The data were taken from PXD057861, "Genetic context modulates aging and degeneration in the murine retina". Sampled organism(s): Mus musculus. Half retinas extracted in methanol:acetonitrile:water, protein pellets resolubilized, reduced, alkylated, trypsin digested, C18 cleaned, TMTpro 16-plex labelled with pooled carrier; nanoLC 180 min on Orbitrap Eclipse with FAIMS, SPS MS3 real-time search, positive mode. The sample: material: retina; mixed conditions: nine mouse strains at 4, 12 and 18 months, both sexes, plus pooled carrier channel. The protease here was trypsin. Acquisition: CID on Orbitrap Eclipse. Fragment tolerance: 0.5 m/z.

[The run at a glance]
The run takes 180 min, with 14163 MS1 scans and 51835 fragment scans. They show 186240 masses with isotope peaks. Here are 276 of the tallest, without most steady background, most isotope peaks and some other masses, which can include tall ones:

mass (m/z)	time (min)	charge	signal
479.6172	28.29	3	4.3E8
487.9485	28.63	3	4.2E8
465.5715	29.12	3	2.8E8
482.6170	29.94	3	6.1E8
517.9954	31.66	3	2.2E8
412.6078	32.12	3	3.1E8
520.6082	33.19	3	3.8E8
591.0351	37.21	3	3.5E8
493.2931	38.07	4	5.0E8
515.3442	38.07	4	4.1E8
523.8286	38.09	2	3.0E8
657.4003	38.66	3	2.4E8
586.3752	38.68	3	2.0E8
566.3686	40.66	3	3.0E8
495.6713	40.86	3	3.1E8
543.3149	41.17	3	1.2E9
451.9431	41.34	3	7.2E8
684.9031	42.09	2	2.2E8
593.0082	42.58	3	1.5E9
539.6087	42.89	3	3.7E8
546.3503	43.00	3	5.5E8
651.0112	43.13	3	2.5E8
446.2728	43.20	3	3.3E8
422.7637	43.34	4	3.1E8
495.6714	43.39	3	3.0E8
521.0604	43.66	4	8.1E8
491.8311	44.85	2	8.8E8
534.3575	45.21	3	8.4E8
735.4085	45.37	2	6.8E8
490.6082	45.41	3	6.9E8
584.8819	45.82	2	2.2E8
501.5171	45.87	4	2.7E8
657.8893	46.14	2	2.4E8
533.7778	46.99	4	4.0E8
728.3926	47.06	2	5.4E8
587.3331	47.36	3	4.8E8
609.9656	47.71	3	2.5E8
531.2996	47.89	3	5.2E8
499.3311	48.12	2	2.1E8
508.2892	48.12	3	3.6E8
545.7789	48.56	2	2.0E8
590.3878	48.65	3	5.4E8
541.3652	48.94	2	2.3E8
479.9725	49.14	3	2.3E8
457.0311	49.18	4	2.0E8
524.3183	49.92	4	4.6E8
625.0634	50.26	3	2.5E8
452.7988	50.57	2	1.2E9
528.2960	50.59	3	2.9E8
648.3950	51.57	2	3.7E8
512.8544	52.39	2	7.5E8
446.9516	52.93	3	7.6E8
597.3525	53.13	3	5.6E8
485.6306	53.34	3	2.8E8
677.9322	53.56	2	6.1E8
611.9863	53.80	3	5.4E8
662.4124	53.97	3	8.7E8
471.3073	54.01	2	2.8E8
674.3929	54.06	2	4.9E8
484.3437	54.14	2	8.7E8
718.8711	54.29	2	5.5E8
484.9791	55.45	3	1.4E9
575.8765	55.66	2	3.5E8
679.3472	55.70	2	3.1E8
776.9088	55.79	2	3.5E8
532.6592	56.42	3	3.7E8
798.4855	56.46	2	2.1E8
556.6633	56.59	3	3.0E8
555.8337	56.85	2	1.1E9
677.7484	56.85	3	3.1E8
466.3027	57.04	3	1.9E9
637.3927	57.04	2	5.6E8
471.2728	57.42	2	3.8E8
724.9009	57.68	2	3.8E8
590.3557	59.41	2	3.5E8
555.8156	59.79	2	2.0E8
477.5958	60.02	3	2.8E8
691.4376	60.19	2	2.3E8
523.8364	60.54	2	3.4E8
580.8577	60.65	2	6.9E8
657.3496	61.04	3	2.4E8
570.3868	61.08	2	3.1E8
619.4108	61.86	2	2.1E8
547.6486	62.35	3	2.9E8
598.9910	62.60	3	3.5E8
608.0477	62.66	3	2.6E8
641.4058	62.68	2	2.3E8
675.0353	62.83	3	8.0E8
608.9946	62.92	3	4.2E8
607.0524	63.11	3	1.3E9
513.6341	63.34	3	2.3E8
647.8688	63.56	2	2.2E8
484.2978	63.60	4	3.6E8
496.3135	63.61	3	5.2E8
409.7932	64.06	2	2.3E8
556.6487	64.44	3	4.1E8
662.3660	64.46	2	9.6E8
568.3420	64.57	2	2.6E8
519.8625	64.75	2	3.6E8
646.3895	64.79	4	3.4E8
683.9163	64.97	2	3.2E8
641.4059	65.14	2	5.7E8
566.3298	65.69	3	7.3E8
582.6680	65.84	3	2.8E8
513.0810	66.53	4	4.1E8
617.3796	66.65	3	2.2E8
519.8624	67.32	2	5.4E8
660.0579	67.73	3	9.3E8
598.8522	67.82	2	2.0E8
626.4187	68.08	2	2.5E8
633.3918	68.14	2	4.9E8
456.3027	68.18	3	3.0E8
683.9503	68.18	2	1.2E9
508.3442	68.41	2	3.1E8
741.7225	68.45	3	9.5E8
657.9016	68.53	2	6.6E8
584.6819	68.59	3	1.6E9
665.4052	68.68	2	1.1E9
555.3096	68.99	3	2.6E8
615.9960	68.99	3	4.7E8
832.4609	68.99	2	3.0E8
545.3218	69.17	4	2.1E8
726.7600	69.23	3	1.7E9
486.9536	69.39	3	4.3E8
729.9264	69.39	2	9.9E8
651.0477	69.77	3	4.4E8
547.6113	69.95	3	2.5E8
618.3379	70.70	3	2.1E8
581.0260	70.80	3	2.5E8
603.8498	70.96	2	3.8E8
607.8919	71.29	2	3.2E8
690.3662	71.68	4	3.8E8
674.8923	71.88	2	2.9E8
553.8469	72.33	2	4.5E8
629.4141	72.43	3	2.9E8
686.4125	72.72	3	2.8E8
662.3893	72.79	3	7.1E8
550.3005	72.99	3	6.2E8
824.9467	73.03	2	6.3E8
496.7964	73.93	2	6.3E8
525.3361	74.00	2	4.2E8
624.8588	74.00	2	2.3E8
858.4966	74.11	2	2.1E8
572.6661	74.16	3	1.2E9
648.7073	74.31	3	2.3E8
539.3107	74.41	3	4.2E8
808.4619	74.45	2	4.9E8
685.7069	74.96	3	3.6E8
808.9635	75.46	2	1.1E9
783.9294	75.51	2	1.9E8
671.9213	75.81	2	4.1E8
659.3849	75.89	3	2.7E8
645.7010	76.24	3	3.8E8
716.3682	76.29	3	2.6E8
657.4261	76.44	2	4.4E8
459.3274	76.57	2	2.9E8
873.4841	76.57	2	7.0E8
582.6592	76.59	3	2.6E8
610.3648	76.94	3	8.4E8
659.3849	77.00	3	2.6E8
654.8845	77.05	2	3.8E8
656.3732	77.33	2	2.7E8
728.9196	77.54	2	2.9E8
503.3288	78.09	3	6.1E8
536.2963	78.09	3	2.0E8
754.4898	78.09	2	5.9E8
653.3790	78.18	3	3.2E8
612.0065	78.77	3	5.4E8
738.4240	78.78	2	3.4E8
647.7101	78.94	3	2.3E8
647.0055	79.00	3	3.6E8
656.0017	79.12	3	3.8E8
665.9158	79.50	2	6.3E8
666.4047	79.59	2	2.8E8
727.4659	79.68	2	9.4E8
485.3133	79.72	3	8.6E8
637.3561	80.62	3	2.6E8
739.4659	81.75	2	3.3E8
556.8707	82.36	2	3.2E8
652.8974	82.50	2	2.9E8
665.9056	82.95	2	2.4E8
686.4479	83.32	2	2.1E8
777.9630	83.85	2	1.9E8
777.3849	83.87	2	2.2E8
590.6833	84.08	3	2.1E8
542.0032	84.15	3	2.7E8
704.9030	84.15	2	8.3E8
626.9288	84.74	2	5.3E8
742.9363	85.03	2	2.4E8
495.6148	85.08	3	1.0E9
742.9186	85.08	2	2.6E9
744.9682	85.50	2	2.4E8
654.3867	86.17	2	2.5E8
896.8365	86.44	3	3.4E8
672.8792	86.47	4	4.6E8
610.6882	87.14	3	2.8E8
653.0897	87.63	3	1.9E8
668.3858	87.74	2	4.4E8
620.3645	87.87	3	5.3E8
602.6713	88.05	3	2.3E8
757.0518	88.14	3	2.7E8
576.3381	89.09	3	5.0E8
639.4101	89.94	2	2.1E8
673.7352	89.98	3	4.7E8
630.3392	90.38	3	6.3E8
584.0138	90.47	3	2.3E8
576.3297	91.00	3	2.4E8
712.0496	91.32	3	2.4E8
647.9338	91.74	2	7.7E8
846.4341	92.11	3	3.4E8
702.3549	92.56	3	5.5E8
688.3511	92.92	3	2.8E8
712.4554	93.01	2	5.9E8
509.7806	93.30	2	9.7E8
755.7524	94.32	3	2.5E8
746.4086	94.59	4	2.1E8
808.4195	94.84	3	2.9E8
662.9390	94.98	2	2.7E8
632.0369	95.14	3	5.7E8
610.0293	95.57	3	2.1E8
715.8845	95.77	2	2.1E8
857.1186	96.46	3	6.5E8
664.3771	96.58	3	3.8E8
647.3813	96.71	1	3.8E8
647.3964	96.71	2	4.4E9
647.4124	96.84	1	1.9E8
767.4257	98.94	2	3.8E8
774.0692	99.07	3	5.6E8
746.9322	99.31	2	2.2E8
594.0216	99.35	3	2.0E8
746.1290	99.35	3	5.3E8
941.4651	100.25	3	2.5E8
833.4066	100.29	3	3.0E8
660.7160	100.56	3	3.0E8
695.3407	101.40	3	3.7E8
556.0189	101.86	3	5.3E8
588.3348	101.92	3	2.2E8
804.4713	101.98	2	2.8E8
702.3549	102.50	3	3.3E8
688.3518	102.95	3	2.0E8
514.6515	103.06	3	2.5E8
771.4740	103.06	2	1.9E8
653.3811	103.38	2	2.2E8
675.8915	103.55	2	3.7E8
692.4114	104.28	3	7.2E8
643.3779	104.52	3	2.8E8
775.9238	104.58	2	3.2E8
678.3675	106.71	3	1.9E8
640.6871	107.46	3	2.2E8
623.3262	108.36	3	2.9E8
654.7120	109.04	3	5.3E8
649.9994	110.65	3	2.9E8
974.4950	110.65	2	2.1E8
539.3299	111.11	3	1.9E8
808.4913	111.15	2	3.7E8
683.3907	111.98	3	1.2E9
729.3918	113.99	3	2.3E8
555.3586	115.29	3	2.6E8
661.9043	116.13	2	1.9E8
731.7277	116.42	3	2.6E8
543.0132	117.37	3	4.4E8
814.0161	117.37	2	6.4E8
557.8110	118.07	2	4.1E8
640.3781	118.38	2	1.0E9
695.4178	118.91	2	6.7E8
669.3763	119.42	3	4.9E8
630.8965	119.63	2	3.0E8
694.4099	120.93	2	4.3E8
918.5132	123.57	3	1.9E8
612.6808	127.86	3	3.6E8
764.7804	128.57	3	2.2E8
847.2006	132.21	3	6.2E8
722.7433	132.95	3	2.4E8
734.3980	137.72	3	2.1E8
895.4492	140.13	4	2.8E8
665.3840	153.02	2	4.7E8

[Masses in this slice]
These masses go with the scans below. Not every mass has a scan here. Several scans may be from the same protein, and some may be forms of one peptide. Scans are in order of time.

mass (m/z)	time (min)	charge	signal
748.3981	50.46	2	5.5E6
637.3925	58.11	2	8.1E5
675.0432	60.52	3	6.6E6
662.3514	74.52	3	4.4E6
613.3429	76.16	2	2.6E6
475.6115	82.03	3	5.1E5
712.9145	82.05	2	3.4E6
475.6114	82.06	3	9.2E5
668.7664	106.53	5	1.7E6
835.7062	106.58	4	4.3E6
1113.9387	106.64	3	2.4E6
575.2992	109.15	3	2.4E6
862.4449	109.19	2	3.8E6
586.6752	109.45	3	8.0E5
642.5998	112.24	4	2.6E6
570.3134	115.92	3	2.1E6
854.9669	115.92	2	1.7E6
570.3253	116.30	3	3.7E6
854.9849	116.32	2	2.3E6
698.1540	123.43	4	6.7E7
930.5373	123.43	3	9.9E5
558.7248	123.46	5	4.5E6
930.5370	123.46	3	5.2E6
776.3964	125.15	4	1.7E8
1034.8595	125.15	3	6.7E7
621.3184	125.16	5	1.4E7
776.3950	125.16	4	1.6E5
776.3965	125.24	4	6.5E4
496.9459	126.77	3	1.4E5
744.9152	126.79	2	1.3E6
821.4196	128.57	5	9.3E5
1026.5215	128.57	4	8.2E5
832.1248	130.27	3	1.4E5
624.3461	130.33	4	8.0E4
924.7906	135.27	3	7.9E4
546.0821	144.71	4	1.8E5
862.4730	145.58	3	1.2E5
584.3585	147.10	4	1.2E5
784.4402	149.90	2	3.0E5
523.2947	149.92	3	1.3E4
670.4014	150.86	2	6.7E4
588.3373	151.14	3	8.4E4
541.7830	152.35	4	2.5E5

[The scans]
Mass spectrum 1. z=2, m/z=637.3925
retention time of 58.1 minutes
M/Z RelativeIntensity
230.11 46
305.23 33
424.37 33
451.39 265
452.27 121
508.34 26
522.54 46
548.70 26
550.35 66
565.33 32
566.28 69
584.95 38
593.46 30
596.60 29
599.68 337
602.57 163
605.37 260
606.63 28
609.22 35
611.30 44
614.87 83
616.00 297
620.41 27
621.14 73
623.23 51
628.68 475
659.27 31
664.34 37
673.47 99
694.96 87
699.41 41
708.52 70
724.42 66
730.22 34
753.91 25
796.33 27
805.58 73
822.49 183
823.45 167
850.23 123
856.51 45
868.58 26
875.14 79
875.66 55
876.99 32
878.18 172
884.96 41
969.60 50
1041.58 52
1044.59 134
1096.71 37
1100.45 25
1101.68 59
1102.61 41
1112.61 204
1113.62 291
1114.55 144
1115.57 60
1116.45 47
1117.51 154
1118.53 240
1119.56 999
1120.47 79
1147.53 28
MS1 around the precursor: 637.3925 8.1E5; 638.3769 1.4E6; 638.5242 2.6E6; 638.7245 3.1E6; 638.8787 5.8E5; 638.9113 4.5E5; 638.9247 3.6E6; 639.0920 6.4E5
Peak identities: no assignments
Rank 1: unidentified

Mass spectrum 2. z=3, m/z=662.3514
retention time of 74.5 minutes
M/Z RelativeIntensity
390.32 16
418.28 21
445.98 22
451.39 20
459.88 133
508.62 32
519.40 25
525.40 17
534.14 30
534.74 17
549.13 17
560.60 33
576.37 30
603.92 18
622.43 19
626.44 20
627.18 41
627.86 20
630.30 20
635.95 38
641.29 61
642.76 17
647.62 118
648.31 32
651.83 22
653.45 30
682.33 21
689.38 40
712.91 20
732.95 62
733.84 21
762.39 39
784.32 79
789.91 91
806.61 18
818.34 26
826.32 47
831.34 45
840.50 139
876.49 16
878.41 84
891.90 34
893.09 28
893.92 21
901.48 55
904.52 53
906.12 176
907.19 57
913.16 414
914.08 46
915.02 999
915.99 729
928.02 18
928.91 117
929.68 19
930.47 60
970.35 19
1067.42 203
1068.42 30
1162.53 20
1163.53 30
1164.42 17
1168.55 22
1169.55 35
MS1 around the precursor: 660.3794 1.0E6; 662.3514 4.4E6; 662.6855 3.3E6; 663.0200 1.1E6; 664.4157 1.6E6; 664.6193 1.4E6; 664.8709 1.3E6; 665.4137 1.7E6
Peak identities: 826.32 y7 | 913.16 y8 +S | 970.35 y9 +G | 1067.42 y10 +P | 784.32 y14 2+ | 418.28 b1 +(tmtpro)-L | 519.40 b2 +T | 576.37 b3 +G | 762.39 b4 +W | 459.88 b5 2+ +R | 682.33 b10 2+ | 732.95 b11 2+ +T | 789.91 b12 2+ +N | 840.50 b13 2+ +T | 906.12 b14 2+ +M | 901.48 b5-NH3 | 914.08 y8 isotope | 1068.42 y10 isotope
Rank 1: (tmtpro)-LTGWRPGSGFTNTMR
Estimated probability: 0.99

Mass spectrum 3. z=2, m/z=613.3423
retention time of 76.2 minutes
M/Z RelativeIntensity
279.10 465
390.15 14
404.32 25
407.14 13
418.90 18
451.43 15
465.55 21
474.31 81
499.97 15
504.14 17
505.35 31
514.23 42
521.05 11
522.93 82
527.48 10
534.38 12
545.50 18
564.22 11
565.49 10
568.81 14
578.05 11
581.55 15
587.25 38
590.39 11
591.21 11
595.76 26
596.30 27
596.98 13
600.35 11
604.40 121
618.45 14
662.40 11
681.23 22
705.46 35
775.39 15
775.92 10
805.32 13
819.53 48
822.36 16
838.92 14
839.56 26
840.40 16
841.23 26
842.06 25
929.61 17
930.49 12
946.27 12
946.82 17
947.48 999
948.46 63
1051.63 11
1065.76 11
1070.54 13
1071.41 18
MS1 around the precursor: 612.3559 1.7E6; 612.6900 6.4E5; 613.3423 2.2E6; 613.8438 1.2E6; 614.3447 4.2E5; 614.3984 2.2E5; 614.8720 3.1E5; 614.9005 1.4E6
Peak identities: 279.10 y2 +PY | 404.32 b1 +(tmtpro)-V | 505.35 b2 +T | 705.46 b4 +LS | 819.53 b5 +N | 947.48 b6 +Q | 604.40 precursor-H2O 2+ | 948.46 b6 isotope
Rank 1: (tmtpro)-VTLSNQPY
Estimated probability: 0.99

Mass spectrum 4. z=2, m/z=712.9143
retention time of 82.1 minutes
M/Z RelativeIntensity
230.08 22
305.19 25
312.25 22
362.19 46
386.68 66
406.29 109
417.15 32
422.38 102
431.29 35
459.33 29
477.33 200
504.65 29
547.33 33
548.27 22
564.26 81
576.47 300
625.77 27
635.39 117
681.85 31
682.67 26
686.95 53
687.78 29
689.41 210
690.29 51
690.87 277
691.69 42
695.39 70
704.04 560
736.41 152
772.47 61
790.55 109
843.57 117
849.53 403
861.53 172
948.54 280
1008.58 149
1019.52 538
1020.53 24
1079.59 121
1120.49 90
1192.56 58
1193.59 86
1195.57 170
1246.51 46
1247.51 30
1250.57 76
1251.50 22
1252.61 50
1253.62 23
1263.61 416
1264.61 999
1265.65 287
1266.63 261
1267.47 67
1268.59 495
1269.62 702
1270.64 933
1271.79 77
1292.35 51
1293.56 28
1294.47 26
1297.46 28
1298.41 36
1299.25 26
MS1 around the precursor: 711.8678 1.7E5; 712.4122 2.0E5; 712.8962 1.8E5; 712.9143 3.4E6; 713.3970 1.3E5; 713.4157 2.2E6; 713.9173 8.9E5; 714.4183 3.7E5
Peak identities: 417.15 y4 | 564.26 y5 +F | 635.39 y6 +A | 736.41 y7 +T | 849.53 y8 +L | 948.54 y9 +V | 1019.52 y10 +A | 406.29 b1 +(tmtpro)-T | 477.33 b2 +A | 576.47 b3 +V | 689.41 b4 +L | 790.55 b5 +T | 861.53 b6 +A | 1008.58 b7 +F | 1079.59 b8 +A | 1193.59 b9 +N | 547.33 y5-NH3 | 459.33 b2-H2O | 772.47 b5-H2O | 843.57 b6-H2O | 704.04 precursor-H2O 2+ | 690.29 b4 isotope | 1020.53 y10 isotope
Rank 1: (tmtpro)-TAVLTAFANGR
Estimated probability: 0.99

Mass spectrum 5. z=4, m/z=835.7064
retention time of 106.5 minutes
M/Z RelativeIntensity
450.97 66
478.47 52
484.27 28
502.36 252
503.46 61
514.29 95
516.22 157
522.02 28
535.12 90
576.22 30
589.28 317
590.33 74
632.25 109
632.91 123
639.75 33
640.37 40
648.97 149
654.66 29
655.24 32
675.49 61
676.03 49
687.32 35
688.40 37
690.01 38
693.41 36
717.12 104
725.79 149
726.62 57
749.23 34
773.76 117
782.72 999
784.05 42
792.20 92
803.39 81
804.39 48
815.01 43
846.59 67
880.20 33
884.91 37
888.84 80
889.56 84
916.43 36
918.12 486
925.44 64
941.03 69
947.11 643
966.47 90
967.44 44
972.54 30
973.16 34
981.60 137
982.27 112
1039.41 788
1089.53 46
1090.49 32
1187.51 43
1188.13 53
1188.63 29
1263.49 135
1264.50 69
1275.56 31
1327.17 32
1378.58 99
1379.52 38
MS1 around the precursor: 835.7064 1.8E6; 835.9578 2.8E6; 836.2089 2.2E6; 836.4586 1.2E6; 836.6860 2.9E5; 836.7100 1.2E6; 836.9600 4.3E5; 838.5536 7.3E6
Peak identities: 502.36 y4 | 589.28 y5 +S | 688.40 y6 +V | 803.39 y7 +D | 966.47 y8 +Y | 1263.49 y11 +PAE | 632.25 y11 2+ | 1378.58 y12 +D | 690.01 y12 2+ | 888.84 y16 2+ | 535.12 b4 2+ | 675.49 b7 2+ +PLA | 782.72 b9 2+ +TL | 981.60 b13 2+ | 1039.41 b14 2+ +D | 717.12 b8-H2O 2+ | 503.46 y4 isotope | 590.33 y5 isotope | 804.39 y7 isotope | 967.44 y8 isotope | 1264.50 y11 isotope | 1379.52 y12 isotope
Rank 1: (tmtpro)-YK(tmtpro)PAPLATLPSTLDPAEYDVSPETR
Estimated probability: 0.99

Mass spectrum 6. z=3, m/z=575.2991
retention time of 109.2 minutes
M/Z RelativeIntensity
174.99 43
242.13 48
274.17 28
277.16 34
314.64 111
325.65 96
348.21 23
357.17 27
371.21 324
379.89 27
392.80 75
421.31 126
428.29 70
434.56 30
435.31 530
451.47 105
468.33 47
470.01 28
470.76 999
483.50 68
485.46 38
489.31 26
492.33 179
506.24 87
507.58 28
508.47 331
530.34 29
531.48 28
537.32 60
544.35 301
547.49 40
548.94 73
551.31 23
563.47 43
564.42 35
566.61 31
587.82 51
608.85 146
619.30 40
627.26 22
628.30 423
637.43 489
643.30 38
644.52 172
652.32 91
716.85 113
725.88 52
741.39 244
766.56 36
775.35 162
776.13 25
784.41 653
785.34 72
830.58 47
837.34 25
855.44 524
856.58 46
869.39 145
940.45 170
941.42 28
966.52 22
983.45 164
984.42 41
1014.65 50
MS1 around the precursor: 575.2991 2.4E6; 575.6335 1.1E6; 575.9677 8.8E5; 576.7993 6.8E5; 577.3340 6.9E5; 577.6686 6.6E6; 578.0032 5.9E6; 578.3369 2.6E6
Peak identities: 274.17 y2 +VR | 421.31 y3 +F | 508.47 y4 +S | 637.43 y5 +E | 784.41 y6 +F | 392.80 y6 2+ | 855.44 y7 +A | 428.29 y7 2+ | 983.45 y8 +Q | 492.33 y8 2+ | 548.94 y9 2+ +I | 468.33 b1 +(tmtpro)-Y | 628.30 b2 +C(cam) | 314.64 b2 2+ | 741.39 b3 +I | 371.21 b3 2+ | 869.39 b4 +Q | 940.45 b5 +A | 470.76 b5 2+ | 544.35 b6 2+ +F | 608.85 b7 2+ +E | 652.32 b8 2+ +S | 725.88 b9 2+ +F | 775.35 b10 2+ +V | 966.52 y8-NH3 | 716.85 b9-H2O 2+ | 785.34 y6 isotope | 856.58 y7 isotope | 941.42 b5 isotope | 984.42 y8 isotope
Rank 1: (tmtpro)-YC(cam)IQAFESFVR
Estimated probability: 0.99

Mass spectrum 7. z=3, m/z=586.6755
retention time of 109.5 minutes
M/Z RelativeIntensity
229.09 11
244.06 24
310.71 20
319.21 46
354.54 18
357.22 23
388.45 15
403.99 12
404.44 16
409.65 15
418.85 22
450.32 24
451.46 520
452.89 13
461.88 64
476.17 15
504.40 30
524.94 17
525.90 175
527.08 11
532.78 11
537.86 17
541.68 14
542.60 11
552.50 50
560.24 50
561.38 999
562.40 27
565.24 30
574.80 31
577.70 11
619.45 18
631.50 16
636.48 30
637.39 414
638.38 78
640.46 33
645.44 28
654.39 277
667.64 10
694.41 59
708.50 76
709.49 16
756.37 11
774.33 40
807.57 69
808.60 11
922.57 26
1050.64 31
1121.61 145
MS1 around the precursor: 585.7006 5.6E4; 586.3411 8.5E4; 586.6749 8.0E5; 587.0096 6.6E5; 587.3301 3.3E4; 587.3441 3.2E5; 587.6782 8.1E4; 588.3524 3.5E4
Peak identities: 451.46 y1 +K(tmtpro) | 637.39 y2 +W | 319.21 y2 2+ | 708.50 y3 +A | 418.85 y4 2+ +Q | 694.41 b3 +(tmtpro)-FIE | 807.57 b4 +I | 922.57 b5 +D | 461.88 b5 2+ | 1050.64 b6 +Q | 525.90 b6 2+ | 1121.61 b7 +A | 561.38 b7 2+ | 552.50 b7-H2O 2+ | 638.38 y2 isotope | 709.49 y3 isotope | 808.60 b4 isotope
Rank 1: (tmtpro)-FIEIDQAWK(tmtpro)
Estimated probability: 0.99

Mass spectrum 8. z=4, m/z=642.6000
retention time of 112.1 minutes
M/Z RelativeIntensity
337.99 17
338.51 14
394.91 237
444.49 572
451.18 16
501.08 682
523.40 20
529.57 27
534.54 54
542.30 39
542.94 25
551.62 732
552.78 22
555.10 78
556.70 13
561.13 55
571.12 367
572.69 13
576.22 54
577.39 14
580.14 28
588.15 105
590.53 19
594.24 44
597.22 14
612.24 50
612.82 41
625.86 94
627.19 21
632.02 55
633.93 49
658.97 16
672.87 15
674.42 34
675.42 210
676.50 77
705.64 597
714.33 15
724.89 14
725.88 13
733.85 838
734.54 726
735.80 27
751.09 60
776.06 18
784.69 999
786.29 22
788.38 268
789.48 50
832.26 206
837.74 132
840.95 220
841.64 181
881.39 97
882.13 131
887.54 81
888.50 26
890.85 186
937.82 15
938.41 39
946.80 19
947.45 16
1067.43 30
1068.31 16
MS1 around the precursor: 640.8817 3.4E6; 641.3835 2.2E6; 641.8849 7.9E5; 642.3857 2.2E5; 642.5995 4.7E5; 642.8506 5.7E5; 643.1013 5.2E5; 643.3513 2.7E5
Relative to scan 2, the neutral mass is about 582.34 Da heavier. Shared peaks include that scan's y10 and y14 2+. Shifted by that mass, divided by the ion's charge: scan 2's b5 2+ to 751.09 (b11 2+ here).
Peak identities: 1067.43 y10 | 534.54 y10 2+ | 612.24 y11 2+ +R | 705.64 y12 2+ +W | 733.85 y13 2+ +G | 784.69 y14 2+ +T | 840.95 y15 2+ +L | 576.22 b3 +(tmtpro)-GDV | 675.42 b4 +V | 788.38 b5 +I | 394.91 b5 2+ | 887.54 b6 +V | 444.49 b6 2+ | 551.62 b8 2+ +LT | 751.09 b11 2+ +GWR | 881.39 y16-H2O 2+ | 588.15 y16-H2O 3+ | 625.86 y17-H2O 3+ | 832.26 y15-H2O 2+ or y15-NH3 2+ | 890.85 y16 2+ or b15-H2O 2+ | 577.39 b3 isotope | 676.50 b4 isotope | 789.48 b5 isotope | 888.50 b6 isotope | 1068.31 y10 isotope
Rank 1: (tmtpro)-GDVVIVLTGWRPGSGFTNTMR
Estimated probability: 0.99

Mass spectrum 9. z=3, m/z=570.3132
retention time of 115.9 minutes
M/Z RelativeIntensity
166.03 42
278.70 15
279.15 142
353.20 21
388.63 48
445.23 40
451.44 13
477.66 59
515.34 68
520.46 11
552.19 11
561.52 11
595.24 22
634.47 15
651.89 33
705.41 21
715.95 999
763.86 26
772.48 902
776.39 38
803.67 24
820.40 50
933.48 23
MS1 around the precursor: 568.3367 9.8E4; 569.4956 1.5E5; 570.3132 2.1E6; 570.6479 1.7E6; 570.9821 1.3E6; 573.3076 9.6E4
Peak identities: 166.03 y1 +F | 279.15 y2 +L | 820.40 y6 | 933.48 y7 +I | 705.41 b4 | 353.20 b4 2+ | 776.39 b5 +A | 445.23 b6 2+ +I | 595.24 b8 2+ +YH | 651.89 b9 2+ +L | 715.95 b10 2+ +Q | 772.48 b11 2+ +L
Rank 1: (tmtpro)-EAEAAIYHLQLF
Estimated probability: 0.99

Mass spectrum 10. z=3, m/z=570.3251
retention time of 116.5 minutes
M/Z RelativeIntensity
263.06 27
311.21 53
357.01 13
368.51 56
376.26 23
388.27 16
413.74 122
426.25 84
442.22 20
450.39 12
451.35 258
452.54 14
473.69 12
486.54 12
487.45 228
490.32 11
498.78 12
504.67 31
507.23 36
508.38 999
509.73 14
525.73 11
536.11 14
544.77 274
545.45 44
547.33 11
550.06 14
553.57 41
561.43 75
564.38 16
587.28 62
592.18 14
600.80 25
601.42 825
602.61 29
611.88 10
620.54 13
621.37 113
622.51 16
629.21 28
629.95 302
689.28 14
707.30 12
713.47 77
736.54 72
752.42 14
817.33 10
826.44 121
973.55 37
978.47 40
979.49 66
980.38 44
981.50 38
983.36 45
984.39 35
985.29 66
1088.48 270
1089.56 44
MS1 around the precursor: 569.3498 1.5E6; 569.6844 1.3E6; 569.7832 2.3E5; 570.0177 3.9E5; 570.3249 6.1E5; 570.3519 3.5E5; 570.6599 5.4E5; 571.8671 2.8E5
Peak identities: 451.35 y1 +K(tmtpro) | 508.38 y2 +G | 621.37 y3 +I | 311.21 y3 2+ | 736.54 y4 +D | 713.47 b3 +(tmtpro)-TFC(cam) | 826.44 b4 +L | 413.74 b4 2+ | 973.55 b5 +F | 487.45 b5 2+ | 1088.48 b6 +D | 544.77 b6 2+ | 601.42 b7 2+ +I | 629.95 b8 2+ +G | 452.54 y1 isotope | 622.51 y3 isotope | 1089.56 b6 isotope
Rank 1: (tmtpro)-TFC(cam)LFDIGK(tmtpro)
Estimated probability: 0.99

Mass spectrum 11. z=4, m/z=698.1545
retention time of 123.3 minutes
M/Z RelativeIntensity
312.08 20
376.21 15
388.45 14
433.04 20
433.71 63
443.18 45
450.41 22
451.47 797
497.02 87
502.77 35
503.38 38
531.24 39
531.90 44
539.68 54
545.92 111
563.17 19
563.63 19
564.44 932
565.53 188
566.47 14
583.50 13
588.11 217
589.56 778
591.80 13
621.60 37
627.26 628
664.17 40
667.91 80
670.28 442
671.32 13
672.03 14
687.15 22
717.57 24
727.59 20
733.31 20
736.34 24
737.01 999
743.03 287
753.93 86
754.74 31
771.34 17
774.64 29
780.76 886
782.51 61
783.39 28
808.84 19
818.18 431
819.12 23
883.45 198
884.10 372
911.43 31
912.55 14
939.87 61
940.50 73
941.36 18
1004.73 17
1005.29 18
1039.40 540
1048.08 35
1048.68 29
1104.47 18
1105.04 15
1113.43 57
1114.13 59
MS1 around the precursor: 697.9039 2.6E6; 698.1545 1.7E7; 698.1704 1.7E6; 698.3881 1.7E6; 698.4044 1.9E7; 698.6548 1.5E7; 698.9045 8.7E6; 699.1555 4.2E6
Peak identities: 451.47 y1 +K(tmtpro) | 564.44 y2 +I | 782.51 y4 +SM | 911.43 y5 +E | 588.11 b6 2+ | 667.91 b7 2+ +C(cam) | 753.93 b9 2+ +AT | 818.18 b10 2+ +Q | 883.45 b11 2+ +M | 1048.08 b14 2+ +LES | 1039.40 b14-H2O 2+ | 565.53 y2 isotope | 783.39 y4 isotope | 912.55 y5 isotope
Rank 1: (tmtpro)-AGK(tmtpro)PVIC(cam)ATQMLESMIK(tmtpro)
Estimated probability: 0.99

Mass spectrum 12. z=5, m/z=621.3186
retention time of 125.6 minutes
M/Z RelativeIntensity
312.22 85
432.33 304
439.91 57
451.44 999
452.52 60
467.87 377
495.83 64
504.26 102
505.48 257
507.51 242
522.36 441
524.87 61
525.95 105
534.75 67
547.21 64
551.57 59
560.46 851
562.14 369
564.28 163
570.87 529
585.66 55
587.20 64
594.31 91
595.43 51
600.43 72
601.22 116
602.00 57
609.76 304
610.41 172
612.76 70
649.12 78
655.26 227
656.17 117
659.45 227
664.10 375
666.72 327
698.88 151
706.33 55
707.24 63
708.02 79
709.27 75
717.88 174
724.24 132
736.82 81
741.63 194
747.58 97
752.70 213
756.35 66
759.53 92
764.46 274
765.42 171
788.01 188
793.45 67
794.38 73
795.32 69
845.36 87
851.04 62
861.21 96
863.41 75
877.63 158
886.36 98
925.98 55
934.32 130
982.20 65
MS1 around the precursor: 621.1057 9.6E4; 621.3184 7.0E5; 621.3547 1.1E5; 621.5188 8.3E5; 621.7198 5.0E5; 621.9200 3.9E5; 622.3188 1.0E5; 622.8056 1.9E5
Peak identities: 451.44 y1 +K(tmtpro) | 522.36 y2 +A | 570.87 y8 2+ | 764.46 b5 | 863.41 b6 +V | 724.24 b12 2+ | 788.01 b14 2+ +GA | 982.20 b17 2+ +DC(cam)I | 877.63 y14-H2O 2+ | 752.70 b13 2+ or y4 | 845.36 b15 2+ or b6-H2O | 452.52 y1 isotope | 765.42 b5 isotope
Rank 1: (tmtpro)-AEGSDVANAVLDGADC(cam)IMLSGETAK(tmtpro)
Estimated probability: 0.99

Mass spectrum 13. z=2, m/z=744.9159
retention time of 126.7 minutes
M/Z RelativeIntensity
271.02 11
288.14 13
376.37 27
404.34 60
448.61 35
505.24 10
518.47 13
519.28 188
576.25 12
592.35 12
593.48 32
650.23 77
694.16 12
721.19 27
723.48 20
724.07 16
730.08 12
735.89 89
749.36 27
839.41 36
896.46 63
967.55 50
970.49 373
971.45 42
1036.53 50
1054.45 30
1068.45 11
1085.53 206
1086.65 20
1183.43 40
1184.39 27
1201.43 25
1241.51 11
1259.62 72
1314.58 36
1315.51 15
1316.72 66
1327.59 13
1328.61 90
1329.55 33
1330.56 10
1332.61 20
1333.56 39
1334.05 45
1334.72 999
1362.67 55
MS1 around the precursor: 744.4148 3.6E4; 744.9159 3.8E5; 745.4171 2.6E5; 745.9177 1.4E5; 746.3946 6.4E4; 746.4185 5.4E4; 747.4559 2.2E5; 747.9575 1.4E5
Peak identities: 288.14 y2 +IR | 593.48 y5 +ASF | 839.41 y7 +VF | 970.49 y8 +M | 1085.53 y9 +D | 404.34 b1 +(tmtpro)-V | 519.28 b2 +D | 650.23 b3 +M | 749.36 b4 +V | 896.46 b5 +F | 967.55 b6 +A | 1054.45 b7 +S | 1201.43 b8 +F | 1314.58 b9 +I | 723.48 y6-NH3 | 1036.53 b7-H2O | 1183.43 b8-H2O | 376.37 a1 | 735.89 precursor-H2O 2+ | 971.45 y8 isotope | 1086.65 y9 isotope | 1184.39 b8-H2O isotope | 1315.51 b9 isotope
Rank 1: (tmtpro)-VDMVFASFIR
Estimated probability: 0.99

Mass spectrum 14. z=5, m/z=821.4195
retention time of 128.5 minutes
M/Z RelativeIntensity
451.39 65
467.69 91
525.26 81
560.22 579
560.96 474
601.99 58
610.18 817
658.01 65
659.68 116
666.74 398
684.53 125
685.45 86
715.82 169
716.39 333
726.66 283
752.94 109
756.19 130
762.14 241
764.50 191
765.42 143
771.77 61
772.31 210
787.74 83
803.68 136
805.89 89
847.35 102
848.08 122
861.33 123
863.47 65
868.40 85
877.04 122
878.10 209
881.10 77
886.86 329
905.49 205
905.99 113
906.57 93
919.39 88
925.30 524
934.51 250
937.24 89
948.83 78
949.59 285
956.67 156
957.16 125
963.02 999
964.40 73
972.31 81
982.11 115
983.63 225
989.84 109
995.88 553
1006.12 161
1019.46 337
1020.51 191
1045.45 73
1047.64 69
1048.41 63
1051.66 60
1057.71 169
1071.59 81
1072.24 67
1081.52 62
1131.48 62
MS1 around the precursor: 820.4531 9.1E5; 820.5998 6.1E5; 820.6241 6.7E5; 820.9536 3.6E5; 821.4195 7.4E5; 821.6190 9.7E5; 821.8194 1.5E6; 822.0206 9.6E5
Compared with scan 12, the neutral mass is about 1000.50 Da heavier. Recurring here: scan 12's b5, b6 and b17 2+.
Peak identities: 684.53 y6 | 847.35 y7 +Y | 1019.46 y9 +GD | 726.66 y10 2+ +K(tmtpro) | 762.14 y11 2+ +A | 877.04 y13 2+ +ET | 886.86 y22 3+ | 995.88 y25 3+ +VLD | 764.50 b5 | 863.47 b6 +V | 934.51 b7 +A | 982.11 b17 2+ | 1047.64 b18 2+ +M | 1020.51 y9 isotope
Rank 1: (tmtpro)-AEGSDVANAVLDGADC(cam)IMLSGETAK(tmtpro)GDYPLEAVR
Estimated probability: 0.90

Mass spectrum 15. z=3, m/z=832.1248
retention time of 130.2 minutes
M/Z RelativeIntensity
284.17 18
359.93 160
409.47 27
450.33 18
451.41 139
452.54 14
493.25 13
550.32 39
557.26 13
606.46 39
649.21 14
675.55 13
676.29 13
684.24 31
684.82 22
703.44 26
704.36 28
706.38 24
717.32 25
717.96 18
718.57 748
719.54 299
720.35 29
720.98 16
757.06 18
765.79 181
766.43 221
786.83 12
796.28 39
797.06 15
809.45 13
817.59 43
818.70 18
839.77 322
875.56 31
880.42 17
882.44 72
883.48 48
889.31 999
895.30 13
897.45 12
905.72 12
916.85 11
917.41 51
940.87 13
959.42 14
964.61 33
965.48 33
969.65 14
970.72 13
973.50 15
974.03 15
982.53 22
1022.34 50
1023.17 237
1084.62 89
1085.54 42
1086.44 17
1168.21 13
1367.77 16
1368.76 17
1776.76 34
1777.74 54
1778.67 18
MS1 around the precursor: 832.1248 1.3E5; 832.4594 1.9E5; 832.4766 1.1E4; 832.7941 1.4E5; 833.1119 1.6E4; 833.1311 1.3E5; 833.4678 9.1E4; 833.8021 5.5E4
Peak identities: 451.41 y1 +K(tmtpro) | 550.32 y2 +V | 718.57 y4 +PA | 359.93 y4 2+ | 817.59 y5 +V | 409.47 y5 2+ | 964.61 y6 +F | 706.38 y10 2+ | 606.46 b3 +(tmtpro)-GMI | 882.44 b5 +LY | 1084.62 b7 +SD | 1367.77 b10 +PAD | 765.79 b11 2+ +Y | 839.77 b12 2+ +F | 1776.76 b13 +V | 889.31 b13 2+ | 452.54 y1 isotope | 818.70 y5 isotope | 883.48 b5 isotope | 1085.54 b7 isotope | 1368.76 b10 isotope
Rank 1: (tmtpro)-GMILYSDPADYFVPAVK(tmtpro)
Estimated probability: 0.99

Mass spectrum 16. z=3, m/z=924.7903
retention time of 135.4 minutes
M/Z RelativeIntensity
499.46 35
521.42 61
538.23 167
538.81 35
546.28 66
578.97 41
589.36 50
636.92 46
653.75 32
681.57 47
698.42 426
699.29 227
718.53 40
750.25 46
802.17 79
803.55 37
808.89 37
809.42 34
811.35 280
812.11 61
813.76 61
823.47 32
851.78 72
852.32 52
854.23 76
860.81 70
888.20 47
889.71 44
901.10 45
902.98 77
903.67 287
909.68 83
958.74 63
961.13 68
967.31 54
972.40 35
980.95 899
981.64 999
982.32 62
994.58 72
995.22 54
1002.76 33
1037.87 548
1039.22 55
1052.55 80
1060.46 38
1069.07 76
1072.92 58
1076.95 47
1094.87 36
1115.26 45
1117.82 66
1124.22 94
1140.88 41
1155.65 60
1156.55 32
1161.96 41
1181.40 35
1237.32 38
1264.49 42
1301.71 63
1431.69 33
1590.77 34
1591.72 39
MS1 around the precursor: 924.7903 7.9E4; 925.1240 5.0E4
Peak identities: 538.23 y2 +SK(tmtpro) | 698.42 y3 +C(cam) | 811.35 y4 +I | 1052.55 y6 +QL | 809.42 y10 2+ | 546.28 b3 +(tmtpro)-GLA | 994.58 b6 +DFW | 1301.71 b8 +C(cam)F | 1590.77 b10 +EC(cam) | 980.95 b13 2+ +EQL | 1037.87 b14 2+ +I | 699.29 y3 isotope | 1591.72 b10 isotope
Rank 1: (tmtpro)-GLADFWC(cam)FEC(cam)EQLIC(cam)SK(tmtpro) via the M+1 peak
Estimated probability: 0.90

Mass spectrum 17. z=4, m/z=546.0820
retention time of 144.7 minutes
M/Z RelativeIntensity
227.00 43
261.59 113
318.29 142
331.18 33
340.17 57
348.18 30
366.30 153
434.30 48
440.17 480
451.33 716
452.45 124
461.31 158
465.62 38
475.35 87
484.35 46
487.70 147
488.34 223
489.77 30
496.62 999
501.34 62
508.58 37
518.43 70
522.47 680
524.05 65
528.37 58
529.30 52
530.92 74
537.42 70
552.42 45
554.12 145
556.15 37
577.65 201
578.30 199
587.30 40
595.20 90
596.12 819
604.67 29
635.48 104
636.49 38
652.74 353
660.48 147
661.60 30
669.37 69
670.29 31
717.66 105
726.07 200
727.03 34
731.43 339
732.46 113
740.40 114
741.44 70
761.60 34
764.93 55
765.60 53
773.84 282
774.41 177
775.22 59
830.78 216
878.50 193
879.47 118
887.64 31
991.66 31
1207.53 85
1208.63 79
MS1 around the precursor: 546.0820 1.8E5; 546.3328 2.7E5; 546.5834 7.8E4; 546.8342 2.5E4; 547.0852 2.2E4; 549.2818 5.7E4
Peak identities: 451.33 y1 +K(tmtpro) | 522.47 y2 +A | 261.59 y2 2+ | 635.48 y3 +L | 318.29 y3 2+ | 552.42 y7 2+ | 596.12 y8 2+ +S | 726.07 y10 2+ +FL | 761.60 y11 2+ +A | 660.48 b3 +(tmtpro)-ELL | 731.43 b4 +A | 878.50 b5 +F | 991.66 b6 +L | 773.84 b11 2+ | 830.78 b12 2+ +L | 530.92 b7-H2O 2+ | 764.93 b11-H2O 2+ | 652.74 y9 2+ or b9 2+ | 717.66 b10 2+ or y10-NH3 2+ | 452.45 y1 isotope | 636.49 y3 isotope | 661.60 b3 isotope | 732.46 b4 isotope | 879.47 b5 isotope
Rank 1: (tmtpro)-ELLAFLSEPEILAK(tmtpro)
Estimated probability: 0.99

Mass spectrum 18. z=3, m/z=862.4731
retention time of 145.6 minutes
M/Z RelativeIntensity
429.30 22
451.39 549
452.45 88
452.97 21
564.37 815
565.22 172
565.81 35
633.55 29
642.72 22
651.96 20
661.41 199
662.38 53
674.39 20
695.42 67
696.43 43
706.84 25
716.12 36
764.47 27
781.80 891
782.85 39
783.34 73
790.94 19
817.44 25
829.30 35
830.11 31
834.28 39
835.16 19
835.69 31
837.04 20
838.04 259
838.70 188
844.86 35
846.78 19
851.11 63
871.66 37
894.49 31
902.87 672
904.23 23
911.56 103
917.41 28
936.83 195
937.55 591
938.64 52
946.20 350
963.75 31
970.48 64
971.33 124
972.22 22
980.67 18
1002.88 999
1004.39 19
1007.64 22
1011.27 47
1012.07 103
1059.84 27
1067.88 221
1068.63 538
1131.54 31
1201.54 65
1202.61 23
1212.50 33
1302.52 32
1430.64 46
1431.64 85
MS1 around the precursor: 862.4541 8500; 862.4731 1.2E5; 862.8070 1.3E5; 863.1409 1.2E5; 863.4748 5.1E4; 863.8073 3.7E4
Compared with scan 11, this peptide measures about 204.19 Da lighter. Shared peaks include that scan's y1, y2 and y5. Moved by the same mass, divided by the ion's charge: scan 11's b7 2+ to 565.81, b9 2+ to 651.96, b10 2+ to 716.12, b11 2+ to 781.80, b14 2+ to 946.20.
Peak identities: 451.39 y1 +K(tmtpro) | 564.37 y2 +I | 695.42 y3 +M | 911.56 y5 +ES | 661.41 b3 +(tmtpro)-AGK(succ) | 429.30 b5 2+ +PV | 970.48 b6 +I | 565.81 b7 2+ +C(cam) | 1201.54 b8 +A | 651.96 b9 2+ +T | 1430.64 b10 +Q | 716.12 b10 2+ | 781.80 b11 2+ +M | 838.04 b12 2+ +L | 902.87 b13 2+ +E | 946.20 b14 2+ +S | 1067.88 b16 2+ +MI | 764.47 y4-H2O | 894.49 y5-NH3 | 1007.64 y6-NH3 | 936.83 b14-H2O 2+ | 1002.88 b15-H2O 2+ or b15-NH3 2+ | 452.45 y1 isotope | 565.22 y2 isotope | 662.38 b3 isotope | 1202.61 b8 isotope
Rank 1: (tmtpro)-AGK(succ)PVIC(cam)ATQMLESMIK(tmtpro)
Estimated probability: 0.85

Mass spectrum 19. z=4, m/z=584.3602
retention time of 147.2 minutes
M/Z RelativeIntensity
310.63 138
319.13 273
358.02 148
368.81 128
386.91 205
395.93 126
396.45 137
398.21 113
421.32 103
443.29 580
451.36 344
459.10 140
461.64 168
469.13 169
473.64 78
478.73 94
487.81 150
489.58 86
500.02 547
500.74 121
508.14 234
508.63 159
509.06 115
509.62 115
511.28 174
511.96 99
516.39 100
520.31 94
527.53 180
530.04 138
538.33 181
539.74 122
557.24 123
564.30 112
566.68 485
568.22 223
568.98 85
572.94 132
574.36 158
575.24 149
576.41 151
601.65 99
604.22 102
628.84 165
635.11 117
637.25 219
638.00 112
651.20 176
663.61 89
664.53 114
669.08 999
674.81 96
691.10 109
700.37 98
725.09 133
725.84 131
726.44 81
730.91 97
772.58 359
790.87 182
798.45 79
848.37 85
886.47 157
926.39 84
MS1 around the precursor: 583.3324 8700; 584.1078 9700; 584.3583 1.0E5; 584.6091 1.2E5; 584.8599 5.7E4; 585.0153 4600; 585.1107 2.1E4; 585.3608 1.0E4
Peak identities: 451.36 y1 +K(tmtpro) | 637.25 y3 +EG | 669.08 y10 2+ | 772.58 b4 | 443.29 b5 2+ +L | 500.02 b6 2+ +L
Rank 1: (tmtpro)-LIIQLLDGDLSLVEGK(tmtpro)
Estimated probability: 0.99

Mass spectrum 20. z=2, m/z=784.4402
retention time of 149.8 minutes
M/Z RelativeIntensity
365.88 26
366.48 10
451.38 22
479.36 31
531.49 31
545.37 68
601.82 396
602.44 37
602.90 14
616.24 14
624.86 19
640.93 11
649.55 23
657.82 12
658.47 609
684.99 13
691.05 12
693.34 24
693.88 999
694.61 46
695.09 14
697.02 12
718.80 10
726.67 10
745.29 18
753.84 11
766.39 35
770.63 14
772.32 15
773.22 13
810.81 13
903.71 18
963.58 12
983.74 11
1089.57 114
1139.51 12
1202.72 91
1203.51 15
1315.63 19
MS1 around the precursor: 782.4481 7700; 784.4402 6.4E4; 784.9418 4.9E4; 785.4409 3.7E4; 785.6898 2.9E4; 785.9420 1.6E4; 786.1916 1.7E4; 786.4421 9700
Peak identities: 479.36 y4 | 1089.57 b7 | 1202.72 b8 +I
Rank 1: (tmtpro)-VLVDDGWILAY
Estimated probability: 0.90

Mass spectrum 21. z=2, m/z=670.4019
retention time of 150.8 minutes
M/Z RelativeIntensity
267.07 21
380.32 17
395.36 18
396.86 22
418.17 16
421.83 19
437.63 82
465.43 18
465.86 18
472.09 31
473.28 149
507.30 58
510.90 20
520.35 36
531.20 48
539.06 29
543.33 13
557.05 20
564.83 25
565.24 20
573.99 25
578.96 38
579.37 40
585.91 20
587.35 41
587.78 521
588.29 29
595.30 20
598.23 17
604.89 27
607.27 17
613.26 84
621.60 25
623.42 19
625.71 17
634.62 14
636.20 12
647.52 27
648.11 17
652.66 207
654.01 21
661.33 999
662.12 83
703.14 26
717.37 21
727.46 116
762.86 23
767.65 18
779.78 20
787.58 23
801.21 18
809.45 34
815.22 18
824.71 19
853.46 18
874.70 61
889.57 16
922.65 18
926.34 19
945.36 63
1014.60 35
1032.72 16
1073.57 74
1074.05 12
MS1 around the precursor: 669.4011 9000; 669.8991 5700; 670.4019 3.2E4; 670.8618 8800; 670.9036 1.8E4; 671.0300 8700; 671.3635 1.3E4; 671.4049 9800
Peak identities: 267.07 y2 +TF | 613.26 y5 +FAQ | 809.45 y7 +PV | 531.20 b2 +(tmtpro)-LL | 727.46 b4 +PV | 874.70 b5 +F | 1073.57 b7 +AQ | 661.33 precursor-H2O 2+
Rank 1: (tmtpro)-LLPVFAQTF
Estimated probability: 0.99

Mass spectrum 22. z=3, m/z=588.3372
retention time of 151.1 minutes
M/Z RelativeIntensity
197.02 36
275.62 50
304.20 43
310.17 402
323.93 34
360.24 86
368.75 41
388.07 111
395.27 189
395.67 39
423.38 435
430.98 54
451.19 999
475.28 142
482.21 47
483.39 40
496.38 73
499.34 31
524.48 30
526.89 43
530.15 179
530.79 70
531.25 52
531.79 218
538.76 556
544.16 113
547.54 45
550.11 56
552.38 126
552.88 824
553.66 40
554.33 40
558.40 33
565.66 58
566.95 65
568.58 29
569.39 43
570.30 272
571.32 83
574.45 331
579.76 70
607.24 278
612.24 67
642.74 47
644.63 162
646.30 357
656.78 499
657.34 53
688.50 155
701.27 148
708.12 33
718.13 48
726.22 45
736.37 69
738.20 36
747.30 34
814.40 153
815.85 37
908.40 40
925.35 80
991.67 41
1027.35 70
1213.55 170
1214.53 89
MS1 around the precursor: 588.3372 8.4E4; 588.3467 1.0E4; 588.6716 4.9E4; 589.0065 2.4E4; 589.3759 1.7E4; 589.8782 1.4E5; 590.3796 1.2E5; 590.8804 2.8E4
Peak identities: 451.19 y1 +K(tmtpro) | 275.62 y2 2+ +V | 304.20 y3 2+ +G | 736.37 y4 +E | 368.75 y4 2+ | 475.28 y6 2+ +NV | 531.79 y7 2+ +L | 644.63 y9 2+ +LL | 688.50 y10 2+ +S | 388.07 b3 +(ac)-MDV | 701.27 b6 +SLL | 814.40 b7 +L | 1027.35 b9 +NV | 1213.55 b11 +EG | 656.78 b12 2+ +V | 607.24 y3 or b11 2+ | 1214.53 b11 isotope
Rank 1: (ac)-MDVSLLLNVEGVK(tmtpro)
Estimated probability: 0.99

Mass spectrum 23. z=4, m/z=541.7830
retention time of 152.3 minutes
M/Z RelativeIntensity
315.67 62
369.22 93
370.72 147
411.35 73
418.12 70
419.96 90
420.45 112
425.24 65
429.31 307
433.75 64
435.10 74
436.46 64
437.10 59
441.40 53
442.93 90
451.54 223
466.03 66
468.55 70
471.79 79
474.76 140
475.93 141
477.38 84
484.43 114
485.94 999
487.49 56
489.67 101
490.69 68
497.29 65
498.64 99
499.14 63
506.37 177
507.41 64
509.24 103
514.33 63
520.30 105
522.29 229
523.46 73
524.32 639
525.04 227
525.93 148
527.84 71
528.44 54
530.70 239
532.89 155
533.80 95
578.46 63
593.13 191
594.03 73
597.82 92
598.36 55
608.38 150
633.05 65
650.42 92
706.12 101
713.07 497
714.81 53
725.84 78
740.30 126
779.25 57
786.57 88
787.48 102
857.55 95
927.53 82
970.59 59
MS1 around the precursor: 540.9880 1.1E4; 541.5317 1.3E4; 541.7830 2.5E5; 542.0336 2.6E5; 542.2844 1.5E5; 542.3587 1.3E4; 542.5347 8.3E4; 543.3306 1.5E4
Peak identities: 435.10 y3 +FIR | 522.29 y4 +S | 740.30 y6 +FA | 370.72 y6 2+ | 420.45 y7 2+ +V | 970.59 y8 +M | 485.94 y8 2+ | 650.42 y11 2+ +DVD | 509.24 b2 +(tmtpro)-FG | 608.38 b3 +V | 597.82 b8 2+ | 713.07 b10 2+ +MV | 786.57 b11 2+ +F | 593.13 y5 or y10 2+ | 523.46 y4 isotope
Rank 1: (tmtpro)-FGVEQDVDMVFASFIR
Estimated probability: 0.99

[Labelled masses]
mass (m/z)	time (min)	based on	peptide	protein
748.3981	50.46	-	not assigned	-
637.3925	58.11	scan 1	not assigned	-
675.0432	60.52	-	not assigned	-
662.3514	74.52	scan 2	(tmtpro)-LTGWRPGSGFTNTMR	Pkm
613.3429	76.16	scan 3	(tmtpro)-VTLSNQPY	Thy1
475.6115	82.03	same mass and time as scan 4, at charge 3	(tmtpro)-TAVLTAFANGR	Actl6a (or a close relative)
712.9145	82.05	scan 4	(tmtpro)-TAVLTAFANGR	Actl6a (or a close relative)
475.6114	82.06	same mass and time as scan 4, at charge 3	(tmtpro)-TAVLTAFANGR	Actl6a (or a close relative)
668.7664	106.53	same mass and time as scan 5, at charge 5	(tmtpro)-YK(tmtpro)PAPLATLPSTLDPAEYDVSPETR	Ndufb4
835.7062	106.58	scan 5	(tmtpro)-YK(tmtpro)PAPLATLPSTLDPAEYDVSPETR	Ndufb4
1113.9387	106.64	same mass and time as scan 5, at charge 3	(tmtpro)-YK(tmtpro)PAPLATLPSTLDPAEYDVSPETR	Ndufb4
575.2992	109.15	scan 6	(tmtpro)-YC(cam)IQAFESFVR	Cand1
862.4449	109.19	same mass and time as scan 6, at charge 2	(tmtpro)-YC(cam)IQAFESFVR	Cand1
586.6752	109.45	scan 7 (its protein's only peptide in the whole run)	(tmtpro)-FIEIDQAWK(tmtpro)	Dnajc24 (rests on one peptide)
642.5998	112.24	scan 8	(tmtpro)-GDVVIVLTGWRPGSGFTNTMR	Pkm
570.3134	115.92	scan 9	(tmtpro)-EAEAAIYHLQLF	Pkm
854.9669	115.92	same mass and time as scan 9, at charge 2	(tmtpro)-EAEAAIYHLQLF	Pkm
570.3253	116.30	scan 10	(tmtpro)-TFC(cam)LFDIGK(tmtpro)	Impg1
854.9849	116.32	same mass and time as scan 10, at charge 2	(tmtpro)-TFC(cam)LFDIGK(tmtpro)	Impg1
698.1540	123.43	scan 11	(tmtpro)-AGK(tmtpro)PVIC(cam)ATQMLESMIK(tmtpro)	Pkm
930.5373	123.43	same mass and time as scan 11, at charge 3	(tmtpro)-AGK(tmtpro)PVIC(cam)ATQMLESMIK(tmtpro)	Pkm
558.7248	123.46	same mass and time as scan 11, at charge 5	(tmtpro)-AGK(tmtpro)PVIC(cam)ATQMLESMIK(tmtpro)	Pkm
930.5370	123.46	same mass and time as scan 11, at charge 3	(tmtpro)-AGK(tmtpro)PVIC(cam)ATQMLESMIK(tmtpro)	Pkm
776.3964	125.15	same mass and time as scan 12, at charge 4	(tmtpro)-AEGSDVANAVLDGADC(cam)IMLSGETAK(tmtpro)	Pkm
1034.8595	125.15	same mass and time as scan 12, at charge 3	(tmtpro)-AEGSDVANAVLDGADC(cam)IMLSGETAK(tmtpro)	Pkm
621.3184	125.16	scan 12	(tmtpro)-AEGSDVANAVLDGADC(cam)IMLSGETAK(tmtpro)	Pkm
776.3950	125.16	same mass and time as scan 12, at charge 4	(tmtpro)-AEGSDVANAVLDGADC(cam)IMLSGETAK(tmtpro)	Pkm
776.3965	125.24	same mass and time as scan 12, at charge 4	(tmtpro)-AEGSDVANAVLDGADC(cam)IMLSGETAK(tmtpro)	Pkm
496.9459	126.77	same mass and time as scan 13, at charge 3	(tmtpro)-VDMVFASFIR	Pkm
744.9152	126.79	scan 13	(tmtpro)-VDMVFASFIR	Pkm
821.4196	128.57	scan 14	(tmtpro)-AEGSDVANAVLDGADC(cam)IMLSGETAK(tmtpro)GDYPLEAVR	Pkm
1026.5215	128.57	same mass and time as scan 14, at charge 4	(tmtpro)-AEGSDVANAVLDGADC(cam)IMLSGETAK(tmtpro)GDYPLEAVR	Pkm
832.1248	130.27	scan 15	(tmtpro)-GMILYSDPADYFVPAVK(tmtpro)	Folh1
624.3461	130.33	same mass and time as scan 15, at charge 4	(tmtpro)-GMILYSDPADYFVPAVK(tmtpro)	Folh1
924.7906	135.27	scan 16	(tmtpro)-GLADFWC(cam)FEC(cam)EQLIC(cam)SK(tmtpro) via the M+1 peak	-
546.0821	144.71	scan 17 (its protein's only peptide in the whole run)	(tmtpro)-ELLAFLSEPEILAK(tmtpro)	Rimoc1 (rests on one peptide)
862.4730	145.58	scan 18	(tmtpro)-AGK(succ)PVIC(cam)ATQMLESMIK(tmtpro)	Pkm
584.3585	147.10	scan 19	(tmtpro)-LIIQLLDGDLSLVEGK(tmtpro)	Impg1
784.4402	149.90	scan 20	(tmtpro)-VLVDDGWILAY	Prepl
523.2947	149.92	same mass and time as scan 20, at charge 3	(tmtpro)-VLVDDGWILAY	Prepl
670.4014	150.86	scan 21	(tmtpro)-LLPVFAQTF	Hectd1
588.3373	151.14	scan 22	(ac)-MDVSLLLNVEGVK(tmtpro)	Aipl1
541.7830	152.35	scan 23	(tmtpro)-FGVEQDVDMVFASFIR	Pkm

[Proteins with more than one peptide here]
- Scans 2, 8, 9, 11, 12, 13, 14, 18 and 23: 8 peptides of Pyruvate kinase PKM (Pkm, P52480). These scans cover residues 231-246, 320-336, 343-376, 384-395 and 506-526 of its 531 residues.
- Scans 10 and 19: 2 peptides of Interphotoreceptor matrix proteoglycan 1 (Impg1, Q8R1W8). These scans cover residues 133-141 and 360-375 of its 798 residues.